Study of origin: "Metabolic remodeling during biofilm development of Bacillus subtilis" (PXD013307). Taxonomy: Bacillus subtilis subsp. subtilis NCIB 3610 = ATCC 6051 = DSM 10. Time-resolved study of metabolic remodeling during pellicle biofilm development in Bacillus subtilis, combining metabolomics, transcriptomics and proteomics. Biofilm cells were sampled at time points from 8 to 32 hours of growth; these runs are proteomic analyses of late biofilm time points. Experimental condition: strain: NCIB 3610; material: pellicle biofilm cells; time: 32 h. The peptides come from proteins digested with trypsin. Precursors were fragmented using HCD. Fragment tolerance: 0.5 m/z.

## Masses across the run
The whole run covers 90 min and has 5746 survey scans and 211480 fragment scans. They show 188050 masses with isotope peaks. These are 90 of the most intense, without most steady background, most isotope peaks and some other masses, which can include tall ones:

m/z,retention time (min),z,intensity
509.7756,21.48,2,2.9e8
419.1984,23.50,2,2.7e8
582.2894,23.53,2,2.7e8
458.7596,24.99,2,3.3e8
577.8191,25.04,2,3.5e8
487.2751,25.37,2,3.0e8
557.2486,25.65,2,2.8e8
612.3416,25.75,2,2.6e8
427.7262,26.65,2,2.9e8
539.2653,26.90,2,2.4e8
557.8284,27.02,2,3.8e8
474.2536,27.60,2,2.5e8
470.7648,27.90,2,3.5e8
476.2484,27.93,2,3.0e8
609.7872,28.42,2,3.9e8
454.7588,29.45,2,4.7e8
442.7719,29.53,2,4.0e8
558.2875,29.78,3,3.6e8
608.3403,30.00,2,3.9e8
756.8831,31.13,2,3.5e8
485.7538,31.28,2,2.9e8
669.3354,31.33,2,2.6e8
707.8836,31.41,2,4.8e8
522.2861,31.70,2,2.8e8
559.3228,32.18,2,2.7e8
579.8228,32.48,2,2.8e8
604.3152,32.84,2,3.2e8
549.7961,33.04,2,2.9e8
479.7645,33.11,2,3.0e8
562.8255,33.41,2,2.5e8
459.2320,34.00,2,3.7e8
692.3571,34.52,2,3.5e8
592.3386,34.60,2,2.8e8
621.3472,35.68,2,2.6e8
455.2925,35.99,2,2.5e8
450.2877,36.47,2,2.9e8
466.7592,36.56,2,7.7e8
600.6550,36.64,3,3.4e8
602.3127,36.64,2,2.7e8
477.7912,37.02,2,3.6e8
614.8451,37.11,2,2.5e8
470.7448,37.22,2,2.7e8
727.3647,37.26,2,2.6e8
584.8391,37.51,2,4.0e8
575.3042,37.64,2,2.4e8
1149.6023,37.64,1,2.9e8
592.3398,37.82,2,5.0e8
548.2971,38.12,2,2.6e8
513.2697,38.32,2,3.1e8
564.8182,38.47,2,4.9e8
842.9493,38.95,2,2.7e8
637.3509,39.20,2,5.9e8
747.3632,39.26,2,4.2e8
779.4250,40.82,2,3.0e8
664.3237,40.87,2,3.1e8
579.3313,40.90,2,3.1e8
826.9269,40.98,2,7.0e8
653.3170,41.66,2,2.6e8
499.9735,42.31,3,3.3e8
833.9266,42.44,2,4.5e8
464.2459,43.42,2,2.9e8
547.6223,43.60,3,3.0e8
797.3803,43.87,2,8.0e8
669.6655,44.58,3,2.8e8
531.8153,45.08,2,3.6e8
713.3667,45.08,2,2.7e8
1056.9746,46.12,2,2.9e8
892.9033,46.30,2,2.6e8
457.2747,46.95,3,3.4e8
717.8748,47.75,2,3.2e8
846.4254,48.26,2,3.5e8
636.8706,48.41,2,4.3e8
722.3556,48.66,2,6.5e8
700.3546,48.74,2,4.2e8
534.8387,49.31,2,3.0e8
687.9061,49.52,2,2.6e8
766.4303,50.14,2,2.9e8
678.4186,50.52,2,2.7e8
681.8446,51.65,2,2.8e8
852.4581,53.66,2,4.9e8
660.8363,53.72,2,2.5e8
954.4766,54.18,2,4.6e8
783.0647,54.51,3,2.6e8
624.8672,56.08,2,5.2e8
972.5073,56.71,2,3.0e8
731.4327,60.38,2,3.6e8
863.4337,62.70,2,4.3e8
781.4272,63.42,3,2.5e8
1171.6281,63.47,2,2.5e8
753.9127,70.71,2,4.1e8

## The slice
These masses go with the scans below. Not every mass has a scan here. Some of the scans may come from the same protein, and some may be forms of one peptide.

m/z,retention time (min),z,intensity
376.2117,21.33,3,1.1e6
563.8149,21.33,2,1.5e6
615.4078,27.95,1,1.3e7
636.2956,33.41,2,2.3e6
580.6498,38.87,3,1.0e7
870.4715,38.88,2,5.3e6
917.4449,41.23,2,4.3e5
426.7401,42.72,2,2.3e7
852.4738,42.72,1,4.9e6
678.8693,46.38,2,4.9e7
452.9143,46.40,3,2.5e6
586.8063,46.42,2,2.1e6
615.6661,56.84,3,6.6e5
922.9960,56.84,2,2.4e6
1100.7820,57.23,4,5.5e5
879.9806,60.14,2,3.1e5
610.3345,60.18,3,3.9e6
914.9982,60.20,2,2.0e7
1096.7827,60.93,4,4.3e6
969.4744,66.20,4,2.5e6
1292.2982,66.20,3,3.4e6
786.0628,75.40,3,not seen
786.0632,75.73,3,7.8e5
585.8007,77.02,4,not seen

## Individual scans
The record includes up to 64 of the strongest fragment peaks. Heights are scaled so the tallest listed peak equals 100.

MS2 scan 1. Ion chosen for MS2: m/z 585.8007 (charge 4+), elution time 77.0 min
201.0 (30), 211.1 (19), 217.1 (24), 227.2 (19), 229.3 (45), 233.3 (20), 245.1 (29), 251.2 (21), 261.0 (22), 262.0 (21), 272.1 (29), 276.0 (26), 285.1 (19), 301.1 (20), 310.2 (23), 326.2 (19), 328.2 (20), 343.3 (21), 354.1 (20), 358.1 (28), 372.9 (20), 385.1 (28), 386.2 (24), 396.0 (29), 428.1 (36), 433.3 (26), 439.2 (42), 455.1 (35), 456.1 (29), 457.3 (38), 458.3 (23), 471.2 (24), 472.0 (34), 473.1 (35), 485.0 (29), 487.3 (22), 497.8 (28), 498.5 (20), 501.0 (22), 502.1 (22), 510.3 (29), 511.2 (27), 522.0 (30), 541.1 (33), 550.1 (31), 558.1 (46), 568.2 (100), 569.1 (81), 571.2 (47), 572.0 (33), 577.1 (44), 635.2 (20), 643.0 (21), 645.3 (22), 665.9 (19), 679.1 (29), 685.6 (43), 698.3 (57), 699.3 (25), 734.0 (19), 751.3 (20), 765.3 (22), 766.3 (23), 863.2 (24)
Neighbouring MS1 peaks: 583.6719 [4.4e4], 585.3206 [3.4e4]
Identified fragments: 272.1 [y2], 385.1 [y3], 522.0 [y4], 635.2 [y5], 571.2 [y9(2+)], 685.6 [y11(2+)], 457.3 [y11(3+)], 765.3 [y12(2+)], 698.3 [b6], 699.3 [b6 iso1]
Potential peptides:
- TPQEEILC(+57.02)DLFMEVLHLPR (prob. 0.99)

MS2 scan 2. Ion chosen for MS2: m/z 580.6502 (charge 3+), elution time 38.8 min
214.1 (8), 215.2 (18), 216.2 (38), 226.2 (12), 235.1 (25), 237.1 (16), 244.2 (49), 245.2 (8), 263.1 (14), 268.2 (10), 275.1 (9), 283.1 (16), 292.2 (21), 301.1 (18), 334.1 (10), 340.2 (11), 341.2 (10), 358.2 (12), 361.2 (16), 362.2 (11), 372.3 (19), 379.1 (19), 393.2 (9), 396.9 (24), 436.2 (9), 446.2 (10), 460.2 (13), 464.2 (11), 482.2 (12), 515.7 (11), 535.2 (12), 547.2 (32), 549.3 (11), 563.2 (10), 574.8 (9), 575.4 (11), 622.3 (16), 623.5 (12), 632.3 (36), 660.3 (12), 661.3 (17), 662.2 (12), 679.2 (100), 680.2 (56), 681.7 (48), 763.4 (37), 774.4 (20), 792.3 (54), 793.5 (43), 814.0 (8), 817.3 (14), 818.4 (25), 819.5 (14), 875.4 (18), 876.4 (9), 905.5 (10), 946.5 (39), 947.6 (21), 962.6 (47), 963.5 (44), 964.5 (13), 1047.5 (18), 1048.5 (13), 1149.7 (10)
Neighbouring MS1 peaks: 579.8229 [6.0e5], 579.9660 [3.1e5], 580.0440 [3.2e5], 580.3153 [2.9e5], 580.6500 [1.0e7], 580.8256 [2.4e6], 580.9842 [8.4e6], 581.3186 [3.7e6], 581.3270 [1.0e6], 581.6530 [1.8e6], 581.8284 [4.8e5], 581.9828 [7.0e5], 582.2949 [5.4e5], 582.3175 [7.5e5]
Identified fragments: 244.2 [y2], 372.3 [y3], 535.2 [y4], 268.2 [y4(2+)], 622.3 [y5], 792.3 [y7], 396.9 [y7(2+)], 905.5 [y8], 962.6 [y9], 482.2 [y9(2+)], 632.3 [y12(2+)], 681.7 [y13(2+)], 763.4 [y14(2+)], 216.2 [b2], 379.1 [b3], 226.2 [y2-18], 774.4 [y7-18], 361.2 [b3-18], 460.2 [b4-18], 340.2 [y6(2+) or b6(2+)], 661.3 [b6-18 or y6-18], 679.2 [y6 or b6]
Potential peptides:
- NTYVNSVGILGSYKPK (prob. 0.99)

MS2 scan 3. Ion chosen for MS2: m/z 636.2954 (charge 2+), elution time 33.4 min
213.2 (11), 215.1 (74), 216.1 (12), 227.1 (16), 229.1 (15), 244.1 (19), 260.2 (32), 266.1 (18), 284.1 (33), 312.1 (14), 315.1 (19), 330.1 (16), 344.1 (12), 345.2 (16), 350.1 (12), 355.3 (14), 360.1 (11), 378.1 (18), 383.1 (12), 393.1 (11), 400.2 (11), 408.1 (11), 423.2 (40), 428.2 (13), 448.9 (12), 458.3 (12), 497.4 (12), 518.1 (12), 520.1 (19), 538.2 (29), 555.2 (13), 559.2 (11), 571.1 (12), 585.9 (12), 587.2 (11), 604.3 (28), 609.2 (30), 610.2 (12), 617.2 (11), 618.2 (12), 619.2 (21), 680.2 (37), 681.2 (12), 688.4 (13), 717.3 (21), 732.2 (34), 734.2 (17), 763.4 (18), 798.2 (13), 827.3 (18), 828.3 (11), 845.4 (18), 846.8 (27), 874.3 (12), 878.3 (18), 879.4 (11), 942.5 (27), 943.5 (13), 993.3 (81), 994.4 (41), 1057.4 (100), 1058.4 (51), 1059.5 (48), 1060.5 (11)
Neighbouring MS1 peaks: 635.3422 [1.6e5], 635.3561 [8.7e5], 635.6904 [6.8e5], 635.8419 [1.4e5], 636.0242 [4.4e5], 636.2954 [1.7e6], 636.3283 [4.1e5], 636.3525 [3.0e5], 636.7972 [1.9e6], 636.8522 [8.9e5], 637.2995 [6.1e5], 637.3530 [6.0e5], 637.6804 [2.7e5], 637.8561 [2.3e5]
Identified fragments: 260.2 [y2], 423.2 [y3], 538.2 [y4], 609.2 [y5], 680.2 [y6], 827.3 [y7], 942.5 [y8], 1057.4 [y9], 585.9 [y10(2+)], 215.1 [b2], 330.1 [b3], 734.2 [b7], 312.1 [b3-18], 610.2 [y5 iso1], 681.2 [y6 iso1], 828.3 [y7 iso1], 943.5 [y8 iso1], 1058.4 [y9 iso1]
Potential peptides:
- TLDDM(+15.99)AADYIK (prob. 0.99)

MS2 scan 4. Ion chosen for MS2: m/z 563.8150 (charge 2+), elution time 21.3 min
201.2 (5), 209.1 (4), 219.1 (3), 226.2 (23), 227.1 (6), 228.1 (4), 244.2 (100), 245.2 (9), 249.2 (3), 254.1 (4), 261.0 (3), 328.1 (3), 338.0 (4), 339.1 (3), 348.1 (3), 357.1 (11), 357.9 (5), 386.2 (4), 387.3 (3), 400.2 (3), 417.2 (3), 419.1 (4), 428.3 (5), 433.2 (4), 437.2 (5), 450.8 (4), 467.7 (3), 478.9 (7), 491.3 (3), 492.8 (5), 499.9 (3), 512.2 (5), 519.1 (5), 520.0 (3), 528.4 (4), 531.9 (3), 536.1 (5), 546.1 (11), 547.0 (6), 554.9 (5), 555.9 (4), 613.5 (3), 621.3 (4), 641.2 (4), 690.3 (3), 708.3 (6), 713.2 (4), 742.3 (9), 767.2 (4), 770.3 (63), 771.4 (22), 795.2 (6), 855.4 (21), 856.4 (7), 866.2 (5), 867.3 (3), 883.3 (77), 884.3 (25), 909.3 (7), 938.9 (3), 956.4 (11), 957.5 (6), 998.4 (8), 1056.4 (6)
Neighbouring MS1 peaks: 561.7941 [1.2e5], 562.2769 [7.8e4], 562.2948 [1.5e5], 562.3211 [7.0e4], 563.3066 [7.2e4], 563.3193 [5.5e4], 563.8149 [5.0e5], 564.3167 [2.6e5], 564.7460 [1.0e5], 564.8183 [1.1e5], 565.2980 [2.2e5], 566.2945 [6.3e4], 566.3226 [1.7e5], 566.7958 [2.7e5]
Identified fragments: 244.2 [y2], 357.1 [y3], 771.4 [y6], 956.4 [y8], 512.2 [b5], 770.3 [b7], 883.3 [b8], 226.2 [y2-18], 338.0 [b4-18], 328.1 [a4], 742.3 [a7], 855.4 [a8], 884.3 [b8 iso1], 957.5 [y8 iso1]
Potential peptides:
- GIGQREELPK (prob. 0.99)

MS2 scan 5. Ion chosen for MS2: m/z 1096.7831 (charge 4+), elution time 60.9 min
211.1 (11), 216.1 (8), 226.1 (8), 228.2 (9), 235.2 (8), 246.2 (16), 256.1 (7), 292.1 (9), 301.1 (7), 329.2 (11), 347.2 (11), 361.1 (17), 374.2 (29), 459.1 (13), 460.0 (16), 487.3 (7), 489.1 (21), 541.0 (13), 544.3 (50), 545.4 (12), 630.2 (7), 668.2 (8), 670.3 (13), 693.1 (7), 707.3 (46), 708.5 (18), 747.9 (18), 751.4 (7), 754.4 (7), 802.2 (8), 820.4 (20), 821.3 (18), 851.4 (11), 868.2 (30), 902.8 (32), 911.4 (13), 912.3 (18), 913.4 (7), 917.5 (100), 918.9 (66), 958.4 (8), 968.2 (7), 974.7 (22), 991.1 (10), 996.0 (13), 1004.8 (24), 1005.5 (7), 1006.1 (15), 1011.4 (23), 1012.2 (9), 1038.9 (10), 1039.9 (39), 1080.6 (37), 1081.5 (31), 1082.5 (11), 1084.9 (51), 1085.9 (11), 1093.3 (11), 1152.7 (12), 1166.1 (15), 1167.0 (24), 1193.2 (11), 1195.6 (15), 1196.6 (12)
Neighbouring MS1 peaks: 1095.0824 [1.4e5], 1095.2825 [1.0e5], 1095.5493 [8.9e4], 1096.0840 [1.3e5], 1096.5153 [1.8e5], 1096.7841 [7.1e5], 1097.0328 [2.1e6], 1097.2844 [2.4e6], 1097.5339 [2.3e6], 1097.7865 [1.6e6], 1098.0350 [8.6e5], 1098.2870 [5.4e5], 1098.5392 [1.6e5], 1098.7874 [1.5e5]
Identified fragments: 246.2 [y2], 374.2 [y3], 487.3 [y4], 544.3 [y5], 707.3 [y6], 820.4 [y7], 917.5 [y8], 1080.6 [y9], 541.0 [y9(2+)], 1195.6 [y10], 361.1 [b4], 489.1 [b5], 670.3 [b12(2+)], 754.4 [b14(2+)], 911.4 [b18(2+)], 1084.9 [b20(2+)], 1166.1 [b21(2+)], 228.2 [y2-18 or b3-18], 545.4 [y5 iso1], 1081.5 [y9 iso1], 1196.6 [y10 iso1]
Potential peptides:
- TSGDKPPLFC(+57.02)VHPAGGLSWC(+57.02)YAGLMTNIGTDYPIYGLQAR (prob. 0.99)

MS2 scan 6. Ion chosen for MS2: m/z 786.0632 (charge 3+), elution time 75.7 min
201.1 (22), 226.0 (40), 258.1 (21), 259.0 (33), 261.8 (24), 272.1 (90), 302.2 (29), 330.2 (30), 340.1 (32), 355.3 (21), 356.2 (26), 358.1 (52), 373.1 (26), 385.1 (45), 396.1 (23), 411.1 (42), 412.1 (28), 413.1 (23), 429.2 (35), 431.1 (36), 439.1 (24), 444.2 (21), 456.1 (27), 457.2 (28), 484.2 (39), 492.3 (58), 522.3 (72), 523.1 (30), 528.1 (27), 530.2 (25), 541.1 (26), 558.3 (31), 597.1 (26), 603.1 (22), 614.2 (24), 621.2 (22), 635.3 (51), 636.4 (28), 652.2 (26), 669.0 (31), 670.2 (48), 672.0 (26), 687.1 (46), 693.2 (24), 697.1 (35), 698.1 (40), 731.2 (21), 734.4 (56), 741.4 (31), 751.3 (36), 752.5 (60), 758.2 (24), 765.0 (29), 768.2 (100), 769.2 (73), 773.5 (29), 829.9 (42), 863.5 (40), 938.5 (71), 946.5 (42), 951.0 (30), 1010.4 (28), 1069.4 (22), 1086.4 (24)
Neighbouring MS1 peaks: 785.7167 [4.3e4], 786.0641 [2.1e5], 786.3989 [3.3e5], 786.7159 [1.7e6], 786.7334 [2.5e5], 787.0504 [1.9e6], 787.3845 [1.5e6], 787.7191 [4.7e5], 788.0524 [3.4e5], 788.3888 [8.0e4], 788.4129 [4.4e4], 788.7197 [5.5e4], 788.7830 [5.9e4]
Compared with scan 1, this peptide measures about 15.99 Da heavier. Shared peaks include that scan's b6, y2, y3, y4 and y5. Shifted by that mass, divided by the ion's charge: scan 1's y11(2+) to 693.2, y12(2+) to 773.5.
Identified fragments: 272.1 [y2], 385.1 [y3], 522.3 [y4], 261.8 [y4(2+)], 635.3 [y5], 734.4 [y6], 863.5 [y7], 1010.4 [y8], 693.2 [y11(2+)], 773.5 [y12(2+)], 829.9 [y13(2+)], 951.0 [y15(2+)], 752.5 [y18(3+)], 456.1 [b4], 698.1 [b6], 1086.4 [b9], 439.1 [b4-17], 523.1 [y4 iso1], 636.4 [y5 iso1]
Potential peptides:
- TPQEEILC(+57.02)DLFM(+15.99)EVLHLPR (prob. 0.99)

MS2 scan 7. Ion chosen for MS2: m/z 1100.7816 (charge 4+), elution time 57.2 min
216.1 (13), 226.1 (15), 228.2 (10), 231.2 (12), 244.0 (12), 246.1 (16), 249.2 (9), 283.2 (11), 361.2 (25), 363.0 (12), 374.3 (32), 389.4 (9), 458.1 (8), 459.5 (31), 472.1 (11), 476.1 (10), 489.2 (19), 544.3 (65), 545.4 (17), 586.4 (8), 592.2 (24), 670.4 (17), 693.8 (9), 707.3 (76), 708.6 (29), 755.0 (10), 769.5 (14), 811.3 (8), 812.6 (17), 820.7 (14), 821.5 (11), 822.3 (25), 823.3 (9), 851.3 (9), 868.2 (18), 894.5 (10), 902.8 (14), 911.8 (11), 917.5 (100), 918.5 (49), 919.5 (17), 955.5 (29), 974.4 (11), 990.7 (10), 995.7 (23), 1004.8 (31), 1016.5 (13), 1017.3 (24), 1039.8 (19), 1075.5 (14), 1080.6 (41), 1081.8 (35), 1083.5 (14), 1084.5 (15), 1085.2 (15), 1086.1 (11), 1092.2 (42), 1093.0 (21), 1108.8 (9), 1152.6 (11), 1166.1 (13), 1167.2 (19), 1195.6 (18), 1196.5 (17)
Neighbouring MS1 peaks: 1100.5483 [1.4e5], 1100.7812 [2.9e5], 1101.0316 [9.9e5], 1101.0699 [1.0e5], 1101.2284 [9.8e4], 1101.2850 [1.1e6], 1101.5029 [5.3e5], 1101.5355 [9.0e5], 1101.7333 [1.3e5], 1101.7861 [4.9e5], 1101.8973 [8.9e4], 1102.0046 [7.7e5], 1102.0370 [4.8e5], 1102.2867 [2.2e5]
Compared with scan 5, the neutral mass is about 15.99 Da heavier. Shared peaks include scan 5's b20(2+), b21(2+), y3, y5, y6, y8, y9 and y10.
Identified fragments: 374.3 [y3], 544.3 [y5], 707.3 [y6], 917.5 [y8], 459.5 [y8(2+)], 1080.6 [y9], 1195.6 [y10], 361.2 [b4], 489.2 [b5], 586.4 [b6], 670.4 [b12(2+)], 868.2 [b17(2+)], 1004.8 [b19(2+)], 1084.5 [b20(2+)], 1166.1 [b21(2+)], 228.2 [y2-18 or b3-18], 246.1 [y2 or b3], 1075.5 [a10 or b20-18(2+)], 545.4 [y5 iso1], 918.5 [y8 iso1], 1196.5 [y10 iso1]
Potential peptides:
- TSGDKPPLFC(+57.02)VHPAGGLSWC(+57.02)YAGLM(+15.99)TNIGTDYPIYGLQAR (prob. 0.99)

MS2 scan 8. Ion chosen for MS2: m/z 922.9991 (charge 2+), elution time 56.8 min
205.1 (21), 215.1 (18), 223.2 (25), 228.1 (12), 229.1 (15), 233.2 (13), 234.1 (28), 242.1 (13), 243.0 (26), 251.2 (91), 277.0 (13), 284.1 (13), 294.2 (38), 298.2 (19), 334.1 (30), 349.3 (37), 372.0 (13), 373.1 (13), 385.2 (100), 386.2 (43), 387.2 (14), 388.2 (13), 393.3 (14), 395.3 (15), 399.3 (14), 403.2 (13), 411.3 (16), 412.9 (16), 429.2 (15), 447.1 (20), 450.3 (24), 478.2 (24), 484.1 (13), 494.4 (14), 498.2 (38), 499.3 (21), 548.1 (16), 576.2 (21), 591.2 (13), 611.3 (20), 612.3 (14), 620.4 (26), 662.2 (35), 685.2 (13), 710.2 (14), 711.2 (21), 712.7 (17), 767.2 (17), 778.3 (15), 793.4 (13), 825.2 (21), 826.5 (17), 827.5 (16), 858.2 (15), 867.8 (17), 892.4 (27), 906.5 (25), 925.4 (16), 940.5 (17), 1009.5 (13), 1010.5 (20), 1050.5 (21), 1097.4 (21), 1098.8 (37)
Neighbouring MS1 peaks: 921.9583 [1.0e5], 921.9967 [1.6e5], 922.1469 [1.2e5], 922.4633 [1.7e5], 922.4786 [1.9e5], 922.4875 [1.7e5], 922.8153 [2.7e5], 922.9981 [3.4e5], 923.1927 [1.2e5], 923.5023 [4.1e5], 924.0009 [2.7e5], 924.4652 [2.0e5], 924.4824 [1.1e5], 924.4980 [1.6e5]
Identified fragments: 385.2 [y3], 498.2 [y4], 611.3 [y5], 710.2 [y6], 1009.5 [y9], 243.0 [b2], 447.1 [b4], 372.0 [b3-18], 429.2 [b4-18], 215.1 [a2]
Potential peptides:
- LEM(+15.99)GSSQSALDVLLPLR (prob. 0.99)

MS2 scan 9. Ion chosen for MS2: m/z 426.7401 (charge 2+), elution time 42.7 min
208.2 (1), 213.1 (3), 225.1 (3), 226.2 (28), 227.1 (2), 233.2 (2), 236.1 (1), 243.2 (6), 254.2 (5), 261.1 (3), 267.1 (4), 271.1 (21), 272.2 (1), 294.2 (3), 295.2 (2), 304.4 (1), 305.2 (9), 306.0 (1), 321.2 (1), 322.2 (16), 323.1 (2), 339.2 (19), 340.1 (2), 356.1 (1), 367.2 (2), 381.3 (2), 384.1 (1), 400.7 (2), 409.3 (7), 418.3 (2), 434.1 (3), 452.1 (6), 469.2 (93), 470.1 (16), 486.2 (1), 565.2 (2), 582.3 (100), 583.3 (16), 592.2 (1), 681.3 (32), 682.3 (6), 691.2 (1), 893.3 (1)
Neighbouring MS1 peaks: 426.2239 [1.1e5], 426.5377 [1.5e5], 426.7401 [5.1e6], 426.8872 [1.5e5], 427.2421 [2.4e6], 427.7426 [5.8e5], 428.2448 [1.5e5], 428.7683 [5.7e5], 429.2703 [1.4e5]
Identified fragments: 322.2 [y2], 469.2 [y3], 582.3 [y4], 681.3 [y5], 271.1 [b3], 384.1 [b4], 305.2 [y2-17], 452.1 [y3-17], 565.2 [y4-17], 254.2 [b3-17], 367.2 [b4-17], 243.2 [a3], 470.1 [y3 iso1], 583.3 [y4 iso1], 682.3 [y5 iso1]
Potential peptides:
- GNVLFFR (prob. 0.99)

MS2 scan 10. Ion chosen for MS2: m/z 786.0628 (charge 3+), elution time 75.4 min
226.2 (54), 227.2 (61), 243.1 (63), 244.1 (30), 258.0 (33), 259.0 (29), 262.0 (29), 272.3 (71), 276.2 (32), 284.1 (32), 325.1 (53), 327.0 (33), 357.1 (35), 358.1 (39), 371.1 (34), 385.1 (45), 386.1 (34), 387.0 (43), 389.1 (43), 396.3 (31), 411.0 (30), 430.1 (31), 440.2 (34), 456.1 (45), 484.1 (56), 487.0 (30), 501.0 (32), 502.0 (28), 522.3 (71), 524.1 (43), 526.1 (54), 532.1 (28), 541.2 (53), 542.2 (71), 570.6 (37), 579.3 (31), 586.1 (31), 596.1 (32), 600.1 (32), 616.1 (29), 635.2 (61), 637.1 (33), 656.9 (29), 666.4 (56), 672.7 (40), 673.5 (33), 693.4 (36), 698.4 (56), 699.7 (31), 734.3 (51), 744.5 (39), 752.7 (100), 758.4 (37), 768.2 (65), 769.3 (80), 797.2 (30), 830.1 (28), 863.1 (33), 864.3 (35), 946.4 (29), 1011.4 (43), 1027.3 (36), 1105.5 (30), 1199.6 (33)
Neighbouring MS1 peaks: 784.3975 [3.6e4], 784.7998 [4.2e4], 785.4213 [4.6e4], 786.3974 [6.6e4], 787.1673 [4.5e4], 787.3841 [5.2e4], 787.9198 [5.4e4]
Same precursor as scan 6 and at about the same time. Shared peaks include scan 6's y2, y3, y4, y4(2+), y5, y6, y11(2+) and y13(2+).
Identified fragments: 272.3 [y2], 385.1 [y3], 522.3 [y4], 262.0 [y4(2+)], 635.2 [y5], 734.3 [y6], 579.3 [y9(2+)], 693.4 [y11(2+)], 830.1 [y13(2+)], 327.0 [b3], 456.1 [b4], 698.4 [b6], 1199.6 [b10], 600.1 [b10(2+)]
Potential peptides:
- TPQEEILC(+57.02)DLFM(+15.99)EVLHLPR (prob. 0.99)

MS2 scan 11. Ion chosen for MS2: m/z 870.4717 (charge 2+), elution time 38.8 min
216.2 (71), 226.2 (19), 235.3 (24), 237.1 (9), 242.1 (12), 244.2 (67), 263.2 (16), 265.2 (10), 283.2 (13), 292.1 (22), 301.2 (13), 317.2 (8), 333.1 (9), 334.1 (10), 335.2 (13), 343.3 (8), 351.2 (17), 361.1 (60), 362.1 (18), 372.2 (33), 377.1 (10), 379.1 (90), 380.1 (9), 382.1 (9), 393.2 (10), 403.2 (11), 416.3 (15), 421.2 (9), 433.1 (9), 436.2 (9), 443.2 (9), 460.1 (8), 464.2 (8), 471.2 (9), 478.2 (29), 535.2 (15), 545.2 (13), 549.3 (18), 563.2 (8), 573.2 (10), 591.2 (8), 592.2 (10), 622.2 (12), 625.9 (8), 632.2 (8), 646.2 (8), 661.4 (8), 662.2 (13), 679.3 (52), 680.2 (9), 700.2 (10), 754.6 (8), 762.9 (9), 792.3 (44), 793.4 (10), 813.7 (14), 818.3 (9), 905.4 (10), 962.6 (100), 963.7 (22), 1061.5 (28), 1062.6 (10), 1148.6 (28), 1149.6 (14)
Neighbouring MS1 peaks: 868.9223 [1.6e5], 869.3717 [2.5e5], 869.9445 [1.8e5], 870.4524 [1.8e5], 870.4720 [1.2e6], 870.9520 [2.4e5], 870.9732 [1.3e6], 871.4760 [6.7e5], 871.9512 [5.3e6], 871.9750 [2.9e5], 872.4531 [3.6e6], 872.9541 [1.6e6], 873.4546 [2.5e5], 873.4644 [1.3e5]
The same neutral mass as scan 2, at another charge and at about the same time. Shared peaks include that scan's y2, y3, y4, y5, y7, y8, y9 and y14(2+).
Identified fragments: 244.2 [y2], 372.2 [y3], 535.2 [y4], 622.2 [y5], 792.3 [y7], 905.4 [y8], 962.6 [y9], 1148.6 [y11], 762.9 [y14(2+)], 216.2 [b2], 379.1 [b3], 478.2 [b4], 592.2 [b5], 226.2 [y2-18], 361.1 [b3-18], 460.1 [b4-18], 662.2 [b6-17], 818.3 [b8-17], 351.2 [a3], 679.3 [b6 or y6], 1061.5 [b10 or y10], 380.1 [b3 iso1], 793.4 [y7 iso1], 963.7 [y9 iso1], 1149.6 [y11 iso1]
Potential peptides:
- NTYVNSVGILGSYKPK (prob. 0.99)

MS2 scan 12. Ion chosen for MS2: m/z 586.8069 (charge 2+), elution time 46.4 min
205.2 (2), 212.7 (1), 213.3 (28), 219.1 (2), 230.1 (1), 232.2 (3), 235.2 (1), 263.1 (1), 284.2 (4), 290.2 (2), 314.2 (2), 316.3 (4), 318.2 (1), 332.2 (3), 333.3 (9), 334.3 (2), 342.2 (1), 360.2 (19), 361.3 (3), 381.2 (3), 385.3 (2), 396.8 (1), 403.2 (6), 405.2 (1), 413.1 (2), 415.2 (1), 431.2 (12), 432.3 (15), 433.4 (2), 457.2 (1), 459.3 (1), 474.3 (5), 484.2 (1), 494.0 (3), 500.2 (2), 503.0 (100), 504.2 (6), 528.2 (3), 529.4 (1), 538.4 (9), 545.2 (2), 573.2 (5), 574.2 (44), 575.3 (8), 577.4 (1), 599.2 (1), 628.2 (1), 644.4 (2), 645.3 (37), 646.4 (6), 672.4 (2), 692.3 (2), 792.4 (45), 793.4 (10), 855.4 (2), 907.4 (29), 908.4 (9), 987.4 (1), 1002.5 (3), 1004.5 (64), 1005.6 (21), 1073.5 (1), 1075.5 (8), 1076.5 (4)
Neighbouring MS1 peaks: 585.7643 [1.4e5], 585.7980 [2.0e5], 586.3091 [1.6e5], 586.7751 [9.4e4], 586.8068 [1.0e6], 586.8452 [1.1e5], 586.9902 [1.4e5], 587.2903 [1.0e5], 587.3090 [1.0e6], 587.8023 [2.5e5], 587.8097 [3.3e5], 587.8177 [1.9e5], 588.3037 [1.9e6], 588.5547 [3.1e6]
Identified fragments: 232.2 [y2], 333.3 [y3], 432.3 [y4], 574.2 [y6], 645.3 [y7], 792.4 [y8], 907.4 [y9], 1004.5 [y10], 503.0 [y10(2+)], 1075.5 [y11], 538.4 [y11(2+)], 381.2 [b4], 528.2 [b5], 599.2 [b6], 500.2 [a5], 433.4 [y4 iso1], 529.4 [b5 iso1], 575.3 [y6 iso1], 646.4 [y7 iso1], 793.4 [y8 iso1], 908.4 [y9 iso1], 1005.6 [y10 iso1], 1076.5 [y11 iso1]
Potential peptides:
- PAPDFAAAVTGR (prob. 0.99)

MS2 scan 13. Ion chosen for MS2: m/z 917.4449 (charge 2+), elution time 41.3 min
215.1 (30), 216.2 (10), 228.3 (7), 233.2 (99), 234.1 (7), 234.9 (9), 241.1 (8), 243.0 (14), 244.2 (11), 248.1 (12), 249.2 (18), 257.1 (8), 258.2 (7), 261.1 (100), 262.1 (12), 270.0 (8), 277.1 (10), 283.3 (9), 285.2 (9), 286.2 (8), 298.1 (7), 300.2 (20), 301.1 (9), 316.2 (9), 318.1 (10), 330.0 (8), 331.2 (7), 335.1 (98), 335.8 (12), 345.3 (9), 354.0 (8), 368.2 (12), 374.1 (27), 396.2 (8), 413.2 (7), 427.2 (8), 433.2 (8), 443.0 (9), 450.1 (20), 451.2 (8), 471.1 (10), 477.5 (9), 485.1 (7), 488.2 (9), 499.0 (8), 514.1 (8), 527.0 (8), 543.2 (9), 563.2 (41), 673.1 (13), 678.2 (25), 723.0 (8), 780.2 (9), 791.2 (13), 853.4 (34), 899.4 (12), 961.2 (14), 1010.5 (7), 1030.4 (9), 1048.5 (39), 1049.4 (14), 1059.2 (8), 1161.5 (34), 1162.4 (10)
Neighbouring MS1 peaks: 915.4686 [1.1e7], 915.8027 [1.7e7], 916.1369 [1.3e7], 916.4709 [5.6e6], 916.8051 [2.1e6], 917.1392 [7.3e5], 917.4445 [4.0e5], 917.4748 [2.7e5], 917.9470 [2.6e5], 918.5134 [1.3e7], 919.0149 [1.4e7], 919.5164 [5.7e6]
Identified fragments: 335.1 [y2], 450.1 [y3], 563.2 [y4], 678.2 [y5], 791.2 [y6], 1048.5 [y8], 1161.5 [y9], 261.1 [b2], 374.1 [b3], 488.2 [b4], 673.1 [b6], 318.1 [y2-17], 433.2 [y3-17], 1030.4 [y8-18], 243.0 [b2-18], 471.1 [b4-17], 233.2 [a2], 451.2 [y3 iso1], 1049.4 [y8 iso1], 1162.4 [y9 iso1]
Potential peptides:
- PYINGQIEQIDIDC(+57.02)R (prob. 0.99)

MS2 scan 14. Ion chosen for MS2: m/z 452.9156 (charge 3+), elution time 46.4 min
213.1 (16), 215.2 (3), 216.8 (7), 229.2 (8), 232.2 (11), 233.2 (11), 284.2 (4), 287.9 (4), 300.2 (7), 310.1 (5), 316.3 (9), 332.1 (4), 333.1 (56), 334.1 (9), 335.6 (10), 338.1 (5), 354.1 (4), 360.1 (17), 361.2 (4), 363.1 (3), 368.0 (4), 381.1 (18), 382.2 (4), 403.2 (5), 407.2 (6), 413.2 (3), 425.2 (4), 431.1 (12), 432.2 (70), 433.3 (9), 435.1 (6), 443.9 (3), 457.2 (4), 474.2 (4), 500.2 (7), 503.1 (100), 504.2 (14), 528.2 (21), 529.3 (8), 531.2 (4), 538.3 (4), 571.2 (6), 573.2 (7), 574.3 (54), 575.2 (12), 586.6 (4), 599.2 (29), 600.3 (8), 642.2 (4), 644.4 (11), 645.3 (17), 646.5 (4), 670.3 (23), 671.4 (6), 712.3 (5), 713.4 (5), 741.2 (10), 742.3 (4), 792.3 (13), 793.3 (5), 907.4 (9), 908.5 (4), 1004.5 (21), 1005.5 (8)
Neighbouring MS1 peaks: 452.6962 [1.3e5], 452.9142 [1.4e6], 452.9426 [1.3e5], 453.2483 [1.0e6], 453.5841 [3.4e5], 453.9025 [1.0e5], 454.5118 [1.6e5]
Against scan 12, the neutral mass is about 184.13 Da heavier. The two peak together, so the shorter may have broken off the longer in the ion source. Recurring here: scan 12's y3, y4, y6, y7, y8, y9, y10 and y11(2+). Moved by the same mass: scan 12's b5 to 712.3 (b7 here).
Identified fragments: 232.2 [y2], 333.1 [y3], 432.2 [y4], 574.3 [y6], 645.3 [y7], 792.3 [y8], 907.4 [y9], 1004.5 [y10], 538.3 [y11(2+)], 712.3 [b7], 503.1 [y10(2+) or y5], 433.3 [y4 iso1], 575.2 [y6 iso1], 793.3 [y8 iso1], 908.5 [y9 iso1], 1005.5 [y10 iso1]
Potential peptides:
- ALPAPDFAAAVTGR (prob. 0.99)

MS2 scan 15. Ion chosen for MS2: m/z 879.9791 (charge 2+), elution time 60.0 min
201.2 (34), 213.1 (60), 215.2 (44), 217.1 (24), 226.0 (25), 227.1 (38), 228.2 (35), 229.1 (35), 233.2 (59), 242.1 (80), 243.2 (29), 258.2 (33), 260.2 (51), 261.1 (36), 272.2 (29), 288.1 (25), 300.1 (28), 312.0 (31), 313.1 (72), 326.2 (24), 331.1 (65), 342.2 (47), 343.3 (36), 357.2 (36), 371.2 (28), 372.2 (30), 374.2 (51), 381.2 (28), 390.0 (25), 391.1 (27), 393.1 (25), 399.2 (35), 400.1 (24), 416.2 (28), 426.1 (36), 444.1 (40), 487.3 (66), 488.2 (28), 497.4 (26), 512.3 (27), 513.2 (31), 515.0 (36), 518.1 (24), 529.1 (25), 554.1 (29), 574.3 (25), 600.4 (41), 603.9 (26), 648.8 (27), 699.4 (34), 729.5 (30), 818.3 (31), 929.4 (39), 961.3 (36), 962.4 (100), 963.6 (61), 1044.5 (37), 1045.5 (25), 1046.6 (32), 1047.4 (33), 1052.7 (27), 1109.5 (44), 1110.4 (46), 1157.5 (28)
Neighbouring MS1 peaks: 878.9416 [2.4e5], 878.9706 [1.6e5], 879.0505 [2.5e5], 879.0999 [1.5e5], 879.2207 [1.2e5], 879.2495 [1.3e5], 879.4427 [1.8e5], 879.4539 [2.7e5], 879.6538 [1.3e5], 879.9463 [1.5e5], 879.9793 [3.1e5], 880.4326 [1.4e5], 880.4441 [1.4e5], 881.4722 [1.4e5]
Identified fragments: 260.2 [y2], 374.2 [y3], 487.3 [y4], 600.4 [y5], 699.4 [y6], 929.4 [y8], 1044.5 [y9], 1157.5 [y10], 331.1 [b4], 444.1 [b5], 313.1 [b4-18], 426.1 [b5-18], 497.4 [b6-18], 416.2 [a5], 574.3 [a7], 242.1 [y2-18 or b3-18], 488.2 [y4 iso1], 1045.5 [y9 iso1]
Potential peptides:
- DGSALASLDETVILNLK (prob. 0.95)

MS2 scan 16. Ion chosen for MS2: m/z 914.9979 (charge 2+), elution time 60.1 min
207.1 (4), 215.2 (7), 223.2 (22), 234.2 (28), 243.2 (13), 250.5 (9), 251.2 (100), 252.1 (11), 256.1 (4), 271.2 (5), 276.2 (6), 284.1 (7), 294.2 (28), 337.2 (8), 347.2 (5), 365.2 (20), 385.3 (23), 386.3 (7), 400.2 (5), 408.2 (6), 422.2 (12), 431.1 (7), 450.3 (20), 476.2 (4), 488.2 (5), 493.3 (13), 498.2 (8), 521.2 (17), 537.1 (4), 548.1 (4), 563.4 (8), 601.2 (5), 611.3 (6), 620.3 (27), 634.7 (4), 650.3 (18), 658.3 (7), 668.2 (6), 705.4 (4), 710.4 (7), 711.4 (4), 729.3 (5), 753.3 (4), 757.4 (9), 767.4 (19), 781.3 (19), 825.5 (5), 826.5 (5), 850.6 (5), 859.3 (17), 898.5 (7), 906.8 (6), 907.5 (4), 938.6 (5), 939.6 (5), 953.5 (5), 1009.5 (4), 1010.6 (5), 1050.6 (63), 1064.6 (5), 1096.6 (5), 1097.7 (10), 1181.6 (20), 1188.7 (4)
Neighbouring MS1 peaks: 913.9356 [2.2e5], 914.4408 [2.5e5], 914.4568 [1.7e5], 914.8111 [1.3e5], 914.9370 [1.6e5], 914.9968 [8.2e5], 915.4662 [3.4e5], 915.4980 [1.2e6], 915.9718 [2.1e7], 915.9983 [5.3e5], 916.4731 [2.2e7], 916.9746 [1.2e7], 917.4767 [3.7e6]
Against scan 8, the neutral mass is about 16.00 Da lighter. Recurring here: that scan's b2, y3, y4, y5, y6 and y9. Moved by the same mass: that scan's b4 to 431.1.
Identified fragments: 385.3 [y3], 498.2 [y4], 611.3 [y5], 710.4 [y6], 825.5 [y7], 938.6 [y8], 1009.5 [y9], 1096.6 [y10], 243.2 [b2], 431.1 [b4], 271.2 [y2-17], 215.2 [a2], 705.4 [a7], 386.3 [y3 iso1], 711.4 [y6 iso1]
Potential peptides:
- LEMGSSQSALDVLLPLR (prob. 0.90)

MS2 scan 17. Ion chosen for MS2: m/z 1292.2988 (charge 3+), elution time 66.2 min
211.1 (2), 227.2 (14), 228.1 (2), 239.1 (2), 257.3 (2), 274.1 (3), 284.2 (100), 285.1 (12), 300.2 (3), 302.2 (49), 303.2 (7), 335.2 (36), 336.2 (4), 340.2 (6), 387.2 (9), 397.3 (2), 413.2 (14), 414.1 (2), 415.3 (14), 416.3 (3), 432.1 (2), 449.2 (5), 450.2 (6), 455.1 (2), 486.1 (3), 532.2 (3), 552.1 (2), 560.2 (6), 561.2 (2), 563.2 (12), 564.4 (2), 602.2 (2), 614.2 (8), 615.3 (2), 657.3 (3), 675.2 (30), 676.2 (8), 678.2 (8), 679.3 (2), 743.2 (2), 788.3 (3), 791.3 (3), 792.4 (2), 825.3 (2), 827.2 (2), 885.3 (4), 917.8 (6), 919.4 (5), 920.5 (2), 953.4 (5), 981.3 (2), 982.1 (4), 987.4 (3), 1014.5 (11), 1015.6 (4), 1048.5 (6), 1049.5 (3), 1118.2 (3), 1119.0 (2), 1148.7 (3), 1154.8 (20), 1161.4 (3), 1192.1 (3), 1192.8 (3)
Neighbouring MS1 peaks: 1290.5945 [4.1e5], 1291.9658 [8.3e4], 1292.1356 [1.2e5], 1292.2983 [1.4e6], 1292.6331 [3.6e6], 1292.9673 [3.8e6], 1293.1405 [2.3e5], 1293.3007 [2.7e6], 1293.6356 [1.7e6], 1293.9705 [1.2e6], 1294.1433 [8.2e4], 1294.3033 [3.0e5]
Compared with scan 13, this peptide measures about 2041.00 Da heavier. The peaks in common include scan 13's y2, y3, y4, y5, y6, y8 and y9.
Identified fragments: 335.2 [y2], 450.2 [y3], 563.2 [y4], 678.2 [y5], 791.3 [y6], 919.4 [y7], 1048.5 [y8], 1161.4 [y9], 1118.2 [y18(2+)], 302.2 [b3], 415.3 [b4], 432.1 [y3-18], 284.2 [b3-18], 397.3 [b4-18], 274.1 [a3], 387.2 [a4], 416.3 [b4 iso1], 564.4 [y4 iso1], 679.3 [y5 iso1], 792.4 [y6 iso1], 920.5 [y7 iso1], 1049.5 [y8 iso1]
Potential peptides:
- STIIPEWFDPIEPDSWKPYINGQIEQIDIDC(+57.02)R (prob. 0.90)

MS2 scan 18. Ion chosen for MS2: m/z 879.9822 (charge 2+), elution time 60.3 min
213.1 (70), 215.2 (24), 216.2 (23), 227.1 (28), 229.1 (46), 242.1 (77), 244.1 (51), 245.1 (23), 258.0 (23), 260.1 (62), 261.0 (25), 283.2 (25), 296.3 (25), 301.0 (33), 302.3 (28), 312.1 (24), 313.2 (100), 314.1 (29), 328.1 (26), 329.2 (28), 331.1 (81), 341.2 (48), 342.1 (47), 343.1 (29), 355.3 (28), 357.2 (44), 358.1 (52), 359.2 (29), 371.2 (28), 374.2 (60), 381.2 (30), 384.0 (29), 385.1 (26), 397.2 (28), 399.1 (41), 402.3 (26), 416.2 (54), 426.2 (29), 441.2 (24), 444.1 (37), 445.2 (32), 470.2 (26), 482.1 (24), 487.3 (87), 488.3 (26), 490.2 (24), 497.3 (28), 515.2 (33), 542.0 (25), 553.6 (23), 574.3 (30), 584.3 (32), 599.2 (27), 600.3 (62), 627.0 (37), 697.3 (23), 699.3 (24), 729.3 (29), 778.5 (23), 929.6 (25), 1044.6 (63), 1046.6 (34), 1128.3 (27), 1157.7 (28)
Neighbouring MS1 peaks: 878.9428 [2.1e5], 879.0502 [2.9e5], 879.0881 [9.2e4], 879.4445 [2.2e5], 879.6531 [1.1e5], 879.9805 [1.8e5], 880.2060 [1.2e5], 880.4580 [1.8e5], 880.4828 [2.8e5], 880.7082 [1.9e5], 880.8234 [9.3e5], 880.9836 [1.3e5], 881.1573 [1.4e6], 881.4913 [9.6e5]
The same precursor as scan 15 and at about the same time. The peaks in common include that scan's y2, y3, y4, y5, y6, y8, y9 and y10.
Identified fragments: 260.1 [y2], 374.2 [y3], 487.3 [y4], 600.3 [y5], 699.3 [y6], 929.6 [y8], 1044.6 [y9], 1157.7 [y10], 331.1 [b4], 444.1 [b5], 515.2 [b6], 313.2 [b4-18], 426.2 [b5-18], 497.3 [b6-18], 584.3 [b7-18], 697.3 [b8-18], 416.2 [a5], 574.3 [a7], 242.1 [y2-18 or b3-18], 488.3 [y4 iso1]
Potential peptides:
- DGSALASLDETVILNLK (prob. 0.98)

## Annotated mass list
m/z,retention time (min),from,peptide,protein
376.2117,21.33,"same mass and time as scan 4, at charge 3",GIGQREELPK,dhbF
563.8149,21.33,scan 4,GIGQREELPK,dhbF
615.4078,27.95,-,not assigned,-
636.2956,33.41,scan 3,TLDDM(+15.99)AADYIK,dhbF
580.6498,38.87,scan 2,NTYVNSVGILGSYKPK,dhbF
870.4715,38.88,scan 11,NTYVNSVGILGSYKPK,dhbF
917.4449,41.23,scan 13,PYINGQIEQIDIDC(+57.02)R,dhbF
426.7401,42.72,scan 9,GNVLFFR,dhbF
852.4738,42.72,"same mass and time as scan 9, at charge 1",GNVLFFR,dhbF
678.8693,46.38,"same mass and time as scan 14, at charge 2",ALPAPDFAAAVTGR,dhbF
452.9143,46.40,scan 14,ALPAPDFAAAVTGR,dhbF
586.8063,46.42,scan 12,PAPDFAAAVTGR,dhbF
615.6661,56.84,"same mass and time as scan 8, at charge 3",LEM(+15.99)GSSQSALDVLLPLR,dhbF
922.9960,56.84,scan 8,LEM(+15.99)GSSQSALDVLLPLR,dhbF
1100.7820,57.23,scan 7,TSGDKPPLFC(+57.02)VHPAGGLSWC(+57.02)YAGLM(+15.99)TNIGTDYPIYGLQAR,dhbF
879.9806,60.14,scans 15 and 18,DGSALASLDETVILNLK,dhbF
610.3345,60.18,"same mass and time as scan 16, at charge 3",LEMGSSQSALDVLLPLR,dhbF
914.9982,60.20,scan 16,LEMGSSQSALDVLLPLR,dhbF
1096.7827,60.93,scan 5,TSGDKPPLFC(+57.02)VHPAGGLSWC(+57.02)YAGLMTNIGTDYPIYGLQAR,dhbF
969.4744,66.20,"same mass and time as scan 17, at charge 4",STIIPEWFDPIEPDSWKPYINGQIEQIDIDC(+57.02)R,dhbF
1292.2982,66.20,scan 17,STIIPEWFDPIEPDSWKPYINGQIEQIDIDC(+57.02)R,dhbF
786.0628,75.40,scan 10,TPQEEILC(+57.02)DLFM(+15.99)EVLHLPR,dhbF
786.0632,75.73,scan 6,TPQEEILC(+57.02)DLFM(+15.99)EVLHLPR,dhbF
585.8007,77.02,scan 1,TPQEEILC(+57.02)DLFMEVLHLPR,dhbF

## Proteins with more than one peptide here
- Scans 1, 2, 3, 4, 5, 6, 7, 8, 9, 10, 11, 12, 13, 14, 15, 16, 17 and 18: 12 peptides of Dimodular nonribosomal peptide synthase (dhbF, P45745). These scans cover residues 2022-2035, 2039-2057, 2107-2184, 2278-2310 and 2314-2352 of its 2378 residues.